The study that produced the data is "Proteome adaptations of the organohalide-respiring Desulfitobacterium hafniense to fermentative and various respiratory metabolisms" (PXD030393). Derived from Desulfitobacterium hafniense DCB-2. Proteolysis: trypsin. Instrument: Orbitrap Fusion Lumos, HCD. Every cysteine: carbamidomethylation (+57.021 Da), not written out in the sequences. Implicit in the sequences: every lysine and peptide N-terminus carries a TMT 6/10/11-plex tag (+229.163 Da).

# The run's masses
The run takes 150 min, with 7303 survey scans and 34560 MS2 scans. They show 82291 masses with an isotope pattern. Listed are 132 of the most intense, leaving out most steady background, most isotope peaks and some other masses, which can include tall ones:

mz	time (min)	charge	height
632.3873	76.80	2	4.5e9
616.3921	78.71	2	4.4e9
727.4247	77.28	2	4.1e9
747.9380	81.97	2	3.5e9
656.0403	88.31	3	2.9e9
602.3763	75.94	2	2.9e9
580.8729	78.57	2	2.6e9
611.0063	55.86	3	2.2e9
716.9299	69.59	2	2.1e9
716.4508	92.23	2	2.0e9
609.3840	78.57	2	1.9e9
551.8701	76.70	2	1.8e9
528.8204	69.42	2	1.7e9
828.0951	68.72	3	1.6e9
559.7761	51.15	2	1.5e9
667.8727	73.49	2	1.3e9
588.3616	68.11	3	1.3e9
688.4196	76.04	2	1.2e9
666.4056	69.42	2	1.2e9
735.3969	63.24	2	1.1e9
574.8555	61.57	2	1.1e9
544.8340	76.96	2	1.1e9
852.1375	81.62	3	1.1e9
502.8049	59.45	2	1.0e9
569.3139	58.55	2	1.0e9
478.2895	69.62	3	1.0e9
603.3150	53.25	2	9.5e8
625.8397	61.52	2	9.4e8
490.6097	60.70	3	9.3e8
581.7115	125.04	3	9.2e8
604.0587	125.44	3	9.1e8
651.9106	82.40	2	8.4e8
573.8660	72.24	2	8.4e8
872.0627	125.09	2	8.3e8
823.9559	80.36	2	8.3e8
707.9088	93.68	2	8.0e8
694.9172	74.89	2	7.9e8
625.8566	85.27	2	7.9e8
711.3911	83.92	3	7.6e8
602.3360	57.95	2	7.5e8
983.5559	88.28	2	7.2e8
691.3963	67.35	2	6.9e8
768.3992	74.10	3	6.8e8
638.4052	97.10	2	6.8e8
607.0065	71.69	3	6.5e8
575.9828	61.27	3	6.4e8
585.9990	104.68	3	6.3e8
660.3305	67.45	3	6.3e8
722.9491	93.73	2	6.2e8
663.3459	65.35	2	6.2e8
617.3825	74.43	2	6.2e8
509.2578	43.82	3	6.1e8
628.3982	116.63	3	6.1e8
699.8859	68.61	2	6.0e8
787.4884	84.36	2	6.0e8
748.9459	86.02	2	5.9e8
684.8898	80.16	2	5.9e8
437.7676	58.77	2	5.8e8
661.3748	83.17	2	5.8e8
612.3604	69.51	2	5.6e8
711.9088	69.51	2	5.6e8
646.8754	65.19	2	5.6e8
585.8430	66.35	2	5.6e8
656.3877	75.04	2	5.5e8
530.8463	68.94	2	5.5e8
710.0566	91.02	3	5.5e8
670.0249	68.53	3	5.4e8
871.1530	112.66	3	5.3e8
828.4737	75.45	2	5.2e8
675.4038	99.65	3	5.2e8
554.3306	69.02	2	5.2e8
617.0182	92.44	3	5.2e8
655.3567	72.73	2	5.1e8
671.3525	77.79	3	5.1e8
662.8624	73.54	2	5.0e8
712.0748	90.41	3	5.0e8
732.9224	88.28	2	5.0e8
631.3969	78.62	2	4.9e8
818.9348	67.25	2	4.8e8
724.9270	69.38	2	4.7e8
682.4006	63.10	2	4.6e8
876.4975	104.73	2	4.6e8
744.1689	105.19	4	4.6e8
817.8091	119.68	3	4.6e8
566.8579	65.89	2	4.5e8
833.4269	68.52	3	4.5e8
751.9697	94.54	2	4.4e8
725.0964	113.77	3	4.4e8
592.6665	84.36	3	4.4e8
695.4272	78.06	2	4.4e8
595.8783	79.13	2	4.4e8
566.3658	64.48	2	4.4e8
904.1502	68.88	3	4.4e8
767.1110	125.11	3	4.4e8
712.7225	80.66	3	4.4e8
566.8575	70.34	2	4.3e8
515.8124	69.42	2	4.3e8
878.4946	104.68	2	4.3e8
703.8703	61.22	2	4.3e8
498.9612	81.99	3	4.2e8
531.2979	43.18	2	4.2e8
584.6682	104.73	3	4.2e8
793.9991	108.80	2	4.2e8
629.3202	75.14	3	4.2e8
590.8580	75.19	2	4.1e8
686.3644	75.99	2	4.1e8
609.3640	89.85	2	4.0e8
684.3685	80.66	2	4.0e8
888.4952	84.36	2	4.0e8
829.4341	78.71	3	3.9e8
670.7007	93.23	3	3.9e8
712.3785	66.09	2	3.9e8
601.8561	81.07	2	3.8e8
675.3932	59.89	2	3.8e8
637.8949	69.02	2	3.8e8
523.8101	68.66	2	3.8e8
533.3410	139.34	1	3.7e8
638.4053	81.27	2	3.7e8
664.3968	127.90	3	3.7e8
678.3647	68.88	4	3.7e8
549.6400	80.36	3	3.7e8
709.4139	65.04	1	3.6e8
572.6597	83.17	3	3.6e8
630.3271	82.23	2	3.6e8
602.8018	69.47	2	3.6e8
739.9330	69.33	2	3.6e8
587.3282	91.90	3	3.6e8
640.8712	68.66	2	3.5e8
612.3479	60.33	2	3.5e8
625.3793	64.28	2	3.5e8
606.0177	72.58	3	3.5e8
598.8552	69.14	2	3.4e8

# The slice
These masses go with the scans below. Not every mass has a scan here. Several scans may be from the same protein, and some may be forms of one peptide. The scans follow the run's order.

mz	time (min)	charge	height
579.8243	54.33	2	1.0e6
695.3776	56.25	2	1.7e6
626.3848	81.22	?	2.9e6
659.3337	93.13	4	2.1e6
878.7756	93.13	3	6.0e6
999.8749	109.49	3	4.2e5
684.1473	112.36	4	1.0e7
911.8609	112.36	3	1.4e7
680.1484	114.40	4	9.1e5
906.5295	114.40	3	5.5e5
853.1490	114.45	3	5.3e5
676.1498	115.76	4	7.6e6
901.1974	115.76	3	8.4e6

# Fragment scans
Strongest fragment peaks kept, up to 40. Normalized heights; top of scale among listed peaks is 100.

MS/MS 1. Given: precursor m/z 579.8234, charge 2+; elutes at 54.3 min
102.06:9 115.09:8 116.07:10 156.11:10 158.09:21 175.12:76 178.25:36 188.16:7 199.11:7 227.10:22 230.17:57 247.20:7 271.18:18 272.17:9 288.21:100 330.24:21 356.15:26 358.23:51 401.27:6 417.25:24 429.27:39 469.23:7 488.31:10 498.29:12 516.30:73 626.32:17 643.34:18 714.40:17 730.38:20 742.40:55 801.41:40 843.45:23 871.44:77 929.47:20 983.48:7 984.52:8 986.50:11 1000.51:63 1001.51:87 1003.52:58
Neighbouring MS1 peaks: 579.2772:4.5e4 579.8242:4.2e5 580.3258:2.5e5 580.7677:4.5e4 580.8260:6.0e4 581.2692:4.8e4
Top candidate: QASPEELR
Assignment confidence: 0.99
Assignments:
* 102.06 = Imm-E
* 158.09 = y1-NH3
* 175.12 = y1
* 199.11 = PE-CO internal
* 227.10 = PE internal
* 230.17 = cleaved tag
* 271.18 = y2-NH3
* 288.21 = y2
* 330.24 = a1
* 356.15 = PEE internal
* 358.23 = b1
* 401.27 = a2
* 417.25 = y3
* 429.27 = b2
* 469.23 = PEEL internal
* 488.31 = a3
* 498.29 = b3-H2O
* 516.30 = b3
* 626.32 = y5-NH3
* 643.34 = y5
* 714.40 = a5
* 730.38 = y6
* 742.40 = b5
* 801.41 = y7
* 843.45 = a6
* 871.44 = b6
* 984.52 = b7

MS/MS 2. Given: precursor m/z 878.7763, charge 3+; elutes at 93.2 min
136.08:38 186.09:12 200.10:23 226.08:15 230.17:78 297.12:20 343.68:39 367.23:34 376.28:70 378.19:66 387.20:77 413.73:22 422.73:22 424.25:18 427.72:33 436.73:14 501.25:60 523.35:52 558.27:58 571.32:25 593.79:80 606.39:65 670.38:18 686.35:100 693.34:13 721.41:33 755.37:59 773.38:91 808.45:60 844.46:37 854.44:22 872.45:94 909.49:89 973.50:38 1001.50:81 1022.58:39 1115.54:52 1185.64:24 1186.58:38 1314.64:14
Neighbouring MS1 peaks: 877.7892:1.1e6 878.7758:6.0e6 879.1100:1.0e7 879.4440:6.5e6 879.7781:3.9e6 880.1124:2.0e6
Top candidate: HGFDSVENAQAYLTSDM(ox)FK
Assignment confidence: 0.90
Alternative assignments: HGFDSVENAQAYLSTDM(ox)FK (confidence 0.05)
Two adjacent residues could be the other way round.
Assignments (top candidate):
* 136.08 = Imm-Y
* 186.09 = NA internal
* 200.10 = AQ internal
* 230.17 = cleaved tag
* 343.68 = b4++
* 367.23 = b1
* 376.28 = y1
* 378.19 = b5-H2O++
* 387.20 = b5++
* 424.25 = b2
* 427.72 = b6-H2O++
* 436.73 = b6++
* 501.25 = b7++
* 523.35 = y2
* 558.27 = b8++
* 571.32 = b3
* 593.79 = b9++
* 606.39 = y3-CH4SO
* 670.38 = y3
* 686.35 = b4
* 693.34 = b11++
* 721.41 = y4-CH4SO
* 755.37 = b5-H2O
* 773.38 = b5
* 808.45 = y5-CH4SO
* 844.46 = a6
* 854.44 = b6-H2O
* 872.45 = b6
* 909.49 = y6-CH4SO
* 973.50 = y6
* 1001.50 = b7
* 1022.58 = y7-CH4SO
* 1115.54 = b8
* 1185.64 = y8-CH4SO
* 1186.58 = b9
* 1314.64 = b10

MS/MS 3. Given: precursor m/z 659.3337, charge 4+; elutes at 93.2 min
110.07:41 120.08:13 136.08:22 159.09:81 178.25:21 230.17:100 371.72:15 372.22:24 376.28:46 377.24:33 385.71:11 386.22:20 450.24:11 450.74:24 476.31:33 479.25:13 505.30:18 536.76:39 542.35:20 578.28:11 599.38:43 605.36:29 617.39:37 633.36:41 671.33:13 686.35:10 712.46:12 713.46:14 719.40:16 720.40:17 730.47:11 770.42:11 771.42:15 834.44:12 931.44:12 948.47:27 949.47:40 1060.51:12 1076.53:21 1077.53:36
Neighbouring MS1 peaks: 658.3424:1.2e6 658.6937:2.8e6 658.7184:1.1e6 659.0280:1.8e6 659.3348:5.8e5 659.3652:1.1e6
Top candidate: HGFDSVENAQAYLTSDM(ox)FK
Assignment confidence: 0.45
Alternative assignments: anything else (confidence 0.55)
Assignments:
* 110.07 = Imm-H
* 120.08 = Imm-F
* 136.08 = Imm-Y
* 230.17 = cleaved tag
* 376.28 = y1
* 686.35 = b4

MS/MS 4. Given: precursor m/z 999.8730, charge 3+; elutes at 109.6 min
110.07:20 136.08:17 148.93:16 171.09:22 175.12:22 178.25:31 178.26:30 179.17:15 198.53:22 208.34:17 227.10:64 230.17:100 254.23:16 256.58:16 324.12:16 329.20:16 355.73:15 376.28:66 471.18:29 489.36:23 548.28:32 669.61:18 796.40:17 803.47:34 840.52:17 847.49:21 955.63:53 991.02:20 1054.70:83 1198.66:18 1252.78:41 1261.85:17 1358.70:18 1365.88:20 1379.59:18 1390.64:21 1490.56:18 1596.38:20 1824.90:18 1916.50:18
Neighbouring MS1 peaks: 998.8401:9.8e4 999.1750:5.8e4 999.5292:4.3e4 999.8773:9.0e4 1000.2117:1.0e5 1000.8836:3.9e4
Top candidate: no reliable match

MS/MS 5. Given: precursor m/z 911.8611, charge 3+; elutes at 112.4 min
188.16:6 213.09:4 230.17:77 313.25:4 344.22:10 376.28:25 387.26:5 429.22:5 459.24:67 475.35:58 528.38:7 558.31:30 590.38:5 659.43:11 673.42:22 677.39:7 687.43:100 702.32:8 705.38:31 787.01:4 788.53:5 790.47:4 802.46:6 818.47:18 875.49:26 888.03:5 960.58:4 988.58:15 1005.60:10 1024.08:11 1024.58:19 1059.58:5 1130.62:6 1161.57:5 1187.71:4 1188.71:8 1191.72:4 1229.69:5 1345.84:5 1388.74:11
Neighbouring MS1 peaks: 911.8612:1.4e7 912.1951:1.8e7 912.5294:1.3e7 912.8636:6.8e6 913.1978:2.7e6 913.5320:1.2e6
Top candidate: NDVFLGLKPLW(diox)SADPDVK
Assignment confidence: 0.85
Alternative assignments: anything else (confidence 0.15)
Assignments:
* 213.09 = DP internal
* 230.17 = cleaved tag
* 344.22 = b1
* 376.28 = y1
* 429.22 = PLW(diox) internal
* 459.24 = b2
* 475.35 = y2
* 528.38 = GLK internal
* 558.31 = b3
* 590.38 = y3
* 673.42 = b8++
* 677.39 = a4
* 687.43 = y4
* 702.32 = PLW(diox)SAD internal
* 705.38 = b4
* 790.47 = a5
* 802.46 = y5
* 818.47 = b5
* 875.49 = b6
* 960.58 = a7
* 988.58 = b7
* 1024.08 = b14++
* 1024.58 = b14++ isotope
* 1161.57 = y8-NH3
* 1345.84 = b8
* 1388.74 = y10

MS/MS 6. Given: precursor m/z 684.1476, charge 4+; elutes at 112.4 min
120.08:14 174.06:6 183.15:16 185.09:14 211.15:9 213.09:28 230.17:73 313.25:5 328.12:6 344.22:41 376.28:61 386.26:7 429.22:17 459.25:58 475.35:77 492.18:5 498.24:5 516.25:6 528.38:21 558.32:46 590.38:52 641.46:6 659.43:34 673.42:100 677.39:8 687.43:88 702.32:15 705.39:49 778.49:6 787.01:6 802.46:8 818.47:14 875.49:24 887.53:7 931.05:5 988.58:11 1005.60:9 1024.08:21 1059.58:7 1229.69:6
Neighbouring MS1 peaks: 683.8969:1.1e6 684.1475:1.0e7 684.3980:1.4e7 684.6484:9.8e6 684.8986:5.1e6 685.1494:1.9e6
The same neutral mass as scan 5, in a different charge state and at about the same time. The peaks in common include scan 5's b7, b8++, b14++, y1, y2, y3, y4 and y5.
Top candidate: NDVFLGLKPLW(diox)SADPDVK
Assignment confidence: 0.90
Assignments:
* 120.08 = Imm-F
* 183.15 = PL-CO internal
* 185.09 = DP-CO internal
* 211.15 = PL internal
* 213.09 = DP internal
* 230.17 = cleaved tag
* 328.12 = DPD internal
* 344.22 = b1
* 376.28 = y1
* 429.22 = PLW(diox) internal
* 459.25 = b2
* 475.35 = y2
* 492.18 = W(diox)SAD internal
* 516.25 = PLW(diox)S internal
* 528.38 = GLK internal
* 558.32 = b3
* 590.38 = y3
* 641.46 = LGLK internal
* 673.42 = b8++
* 677.39 = a4
* 687.43 = y4
* 702.32 = PLW(diox)SAD internal
* 705.39 = b4
* 778.49 = b10++
* 802.46 = y5
* 818.47 = b5
* 875.49 = b6
* 887.53 = b11++
* 931.05 = b12++
* 988.58 = b7
* 1024.08 = b14++

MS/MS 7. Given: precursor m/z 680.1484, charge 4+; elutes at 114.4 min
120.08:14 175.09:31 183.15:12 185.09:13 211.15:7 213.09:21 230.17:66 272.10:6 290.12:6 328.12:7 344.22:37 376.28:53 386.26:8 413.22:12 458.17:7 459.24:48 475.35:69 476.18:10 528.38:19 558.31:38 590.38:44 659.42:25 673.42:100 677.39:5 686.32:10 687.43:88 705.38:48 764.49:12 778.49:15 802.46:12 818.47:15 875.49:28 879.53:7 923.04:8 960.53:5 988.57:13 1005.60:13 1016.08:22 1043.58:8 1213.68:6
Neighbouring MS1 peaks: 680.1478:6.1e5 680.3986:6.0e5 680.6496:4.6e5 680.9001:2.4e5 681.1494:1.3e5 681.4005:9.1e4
Compared with scan 6, this peptide measures about 16.00 Da lighter. Shared peaks include scan 6's b7, b8++, b10++, y1, y2, y3, y4 and y5. Moved by the same mass, divided by the ion's charge: scan 6's b11++ to 879.53, b12++ to 923.04, b14++ to 1016.08.
Top candidate: NDVFLGLKPLW(ox)SADPDVK
Assignment confidence: 0.85
Alternative assignments: anything else (confidence 0.15)
Assignments:
* 120.08 = Imm-F
* 183.15 = PL-CO internal
* 185.09 = DP-CO internal
* 211.15 = PL internal
* 213.09 = DP internal
* 230.17 = cleaved tag
* 272.10 = W(ox)S-H2O internal
* 290.12 = W(ox)S internal
* 328.12 = DPD internal
* 344.22 = b1
* 376.28 = y1
* 413.22 = PLW(ox) internal
* 459.24 = b2
* 475.35 = y2
* 476.18 = W(ox)SAD internal
* 528.38 = GLK internal
* 558.31 = b3
* 590.38 = y3
* 673.42 = b8++
* 677.39 = a4
* 686.32 = PLW(ox)SAD internal
* 687.43 = y4
* 705.38 = b4
* 778.49 = b10++
* 802.46 = y5
* 818.47 = b5
* 875.49 = b6
* 879.53 = b11++
* 923.04 = b12++
* 960.53 = y7
* 988.57 = b7
* 1016.08 = b14++

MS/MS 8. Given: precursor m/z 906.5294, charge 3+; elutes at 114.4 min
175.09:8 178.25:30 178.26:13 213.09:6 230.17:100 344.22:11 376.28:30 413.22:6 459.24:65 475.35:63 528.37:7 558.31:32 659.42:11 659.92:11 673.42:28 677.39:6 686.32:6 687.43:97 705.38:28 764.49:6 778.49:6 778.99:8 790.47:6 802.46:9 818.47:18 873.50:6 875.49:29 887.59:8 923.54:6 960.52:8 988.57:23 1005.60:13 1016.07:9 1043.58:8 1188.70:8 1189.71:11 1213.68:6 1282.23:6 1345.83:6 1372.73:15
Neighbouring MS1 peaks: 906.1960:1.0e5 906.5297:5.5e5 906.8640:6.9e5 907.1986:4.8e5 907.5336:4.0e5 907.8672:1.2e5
Same neutral mass as scan 7, in a different charge state and at about the same time. The peaks in common include that scan's b8++, b10++, b14++, y1, y2, y4, y5 and y7.
Top candidate: NDVFLGLKPLW(ox)SADPDVK
Assignment confidence: 0.85
Alternative assignments: anything else (confidence 0.15)
Assignments:
* 213.09 = DP internal
* 230.17 = cleaved tag
* 344.22 = b1
* 376.28 = y1
* 413.22 = PLW(ox) internal
* 459.24 = b2
* 475.35 = y2
* 528.37 = GLK internal
* 558.31 = b3
* 673.42 = b8++
* 677.39 = a4
* 686.32 = PLW(ox)SAD internal
* 687.43 = y4
* 705.38 = b4
* 778.49 = b10++
* 778.99 = b10++ isotope
* 790.47 = a5
* 802.46 = y5
* 818.47 = b5
* 873.50 = y6
* 875.49 = b6
* 960.52 = y7
* 988.57 = b7
* 1016.07 = b14++
* 1345.83 = b8
* 1372.73 = y10

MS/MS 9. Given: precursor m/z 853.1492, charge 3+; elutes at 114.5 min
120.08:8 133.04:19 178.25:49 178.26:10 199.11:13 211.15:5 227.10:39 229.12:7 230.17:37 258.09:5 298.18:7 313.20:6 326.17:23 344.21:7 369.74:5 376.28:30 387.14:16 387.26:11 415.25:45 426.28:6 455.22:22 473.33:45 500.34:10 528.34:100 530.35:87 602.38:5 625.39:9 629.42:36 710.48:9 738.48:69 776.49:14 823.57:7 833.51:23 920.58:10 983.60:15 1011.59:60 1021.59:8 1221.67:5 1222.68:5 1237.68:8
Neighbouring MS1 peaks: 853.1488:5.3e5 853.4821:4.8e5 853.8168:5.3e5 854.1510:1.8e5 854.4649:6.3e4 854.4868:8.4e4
Top candidate: NALPLLCPEVEASTGFVGPK
Assignment confidence: 0.99
Assignments:
* 120.08 = Imm-F
* 133.04 = Imm-C(cam)
* 199.11 = PE-CO internal
* 211.15 = LP internal
* 227.10 = PE internal
* 229.12 = EV internal
* 230.17 = cleaved tag
* 258.09 = CP internal
* 326.17 = PEV internal
* 344.21 = b1
* 376.28 = y1
* 387.14 = CPE internal
* 387.26 = a2
* 415.25 = b2
* 455.22 = PEVE internal
* 473.33 = y2
* 500.34 = a3
* 528.34 = b3
* 530.35 = y3
* 625.39 = b4
* 629.42 = y4
* 710.48 = a5
* 738.48 = b5
* 776.49 = y5
* 833.51 = y6
* 983.60 = a7
* 1011.59 = b7
* 1021.59 = y8
* 1221.67 = y10
* 1222.68 = y10 isotope
* 1237.68 = b9

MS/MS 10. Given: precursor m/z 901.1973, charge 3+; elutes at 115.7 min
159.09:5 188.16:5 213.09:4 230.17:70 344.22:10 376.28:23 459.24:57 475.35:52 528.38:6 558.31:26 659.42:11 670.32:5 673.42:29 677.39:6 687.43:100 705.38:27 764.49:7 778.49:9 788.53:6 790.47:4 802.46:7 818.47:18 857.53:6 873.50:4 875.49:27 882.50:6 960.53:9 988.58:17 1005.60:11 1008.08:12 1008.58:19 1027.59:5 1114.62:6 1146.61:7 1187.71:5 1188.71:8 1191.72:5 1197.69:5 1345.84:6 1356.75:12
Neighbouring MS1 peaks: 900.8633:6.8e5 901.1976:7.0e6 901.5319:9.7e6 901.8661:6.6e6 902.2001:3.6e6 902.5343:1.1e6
Against scan 7, this peptide measures about 15.99 Da lighter. Recurring here: that scan's b7, b8++, b10++, y1, y2, y4, y5 and y7. Shifted by that mass, divided by the ion's charge: that scan's b14++ to 1008.08.
Top candidate: NDVFLGLKPLWSADPDVK
Assignment confidence: 0.99
Assignments:
* 159.09 = Imm-W
* 213.09 = DP internal
* 230.17 = cleaved tag
* 344.22 = b1
* 376.28 = y1
* 459.24 = b2
* 475.35 = y2
* 528.38 = GLK internal
* 558.31 = b3
* 670.32 = PLWSAD internal
* 673.42 = b8++
* 677.39 = a4
* 687.43 = y4
* 705.38 = b4
* 778.49 = b10++
* 790.47 = a5
* 802.46 = y5
* 818.47 = b5
* 873.50 = y6
* 875.49 = b6
* 960.53 = y7
* 988.58 = b7
* 1008.08 = b14++
* 1008.58 = b14++ isotope
* 1146.61 = y8
* 1345.84 = b8
* 1356.75 = y10

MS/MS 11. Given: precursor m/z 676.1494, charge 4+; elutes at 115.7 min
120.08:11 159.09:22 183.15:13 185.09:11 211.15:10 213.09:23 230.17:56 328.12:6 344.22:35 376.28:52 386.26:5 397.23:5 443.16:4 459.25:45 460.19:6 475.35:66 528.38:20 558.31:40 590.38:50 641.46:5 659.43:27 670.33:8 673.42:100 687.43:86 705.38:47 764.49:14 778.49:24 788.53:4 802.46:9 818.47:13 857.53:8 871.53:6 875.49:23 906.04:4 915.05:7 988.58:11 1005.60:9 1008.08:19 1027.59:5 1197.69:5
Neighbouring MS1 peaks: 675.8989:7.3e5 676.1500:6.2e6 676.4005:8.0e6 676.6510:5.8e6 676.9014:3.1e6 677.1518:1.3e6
The same neutral mass as scan 10, in a different charge state and at about the same time. Shared peaks include that scan's b7, b8++, b10++, b14++, y1, y2, y4 and y5.
Top candidate: NDVFLGLKPLWSADPDVK
Assignment confidence: 0.99
Assignments:
* 120.08 = Imm-F
* 159.09 = Imm-W
* 183.15 = PL-CO internal
* 185.09 = DP-CO internal
* 211.15 = PL internal
* 213.09 = DP internal
* 230.17 = cleaved tag
* 328.12 = DPD internal
* 344.22 = b1
* 376.28 = y1
* 397.23 = PLW internal
* 459.25 = b2
* 460.19 = WSAD internal
* 475.35 = y2
* 528.38 = GLK internal
* 558.31 = b3
* 590.38 = y3
* 641.46 = LGLK internal
* 670.33 = PLWSAD internal
* 673.42 = b8++
* 687.43 = y4
* 705.38 = b4
* 778.49 = b10++
* 802.46 = y5
* 818.47 = b5
* 871.53 = b11++
* 875.49 = b6
* 906.04 = b12-H2O++
* 915.05 = b12++
* 988.58 = b7
* 1008.08 = b14++

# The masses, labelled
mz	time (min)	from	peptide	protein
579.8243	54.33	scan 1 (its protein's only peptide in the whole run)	QASPEELR	ABC transporter related (B8FSJ1) (rests on one peptide)
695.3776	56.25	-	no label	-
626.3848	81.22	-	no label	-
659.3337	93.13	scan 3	HGFDSVENAQAYLTSDM(ox)FK (only a guess)	DUF1330 domain-containing protein (B8FUT8), if the peptide is right
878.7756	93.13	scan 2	HGFDSVENAQAYLTSDM(ox)FK	DUF1330 domain-containing protein (B8FUT8)
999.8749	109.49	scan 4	no label	-
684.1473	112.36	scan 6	NDVFLGLKPLW(diox)SADPDVK	DUF1330 domain-containing protein (B8FUT8)
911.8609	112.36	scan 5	NDVFLGLKPLW(diox)SADPDVK	DUF1330 domain-containing protein (B8FUT8)
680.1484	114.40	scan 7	NDVFLGLKPLW(ox)SADPDVK	DUF1330 domain-containing protein (B8FUT8)
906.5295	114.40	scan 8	NDVFLGLKPLW(ox)SADPDVK	DUF1330 domain-containing protein (B8FUT8)
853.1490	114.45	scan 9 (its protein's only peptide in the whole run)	NALPLLCPEVEASTGFVGPK	Uncharacterized protein (B8FZ83) (rests on one peptide)
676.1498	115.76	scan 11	NDVFLGLKPLWSADPDVK	DUF1330 domain-containing protein (B8FUT8)
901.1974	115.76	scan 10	NDVFLGLKPLWSADPDVK	DUF1330 domain-containing protein (B8FUT8)

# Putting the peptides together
- Scans 2, 5, 6, 7, 8, 10 and 11: 2 peptides of DUF1330 domain-containing protein (Dhaf_0517, B8FUT8). These scans cover residues 55-91 of its 96 residues. Scan 3 may belong here too.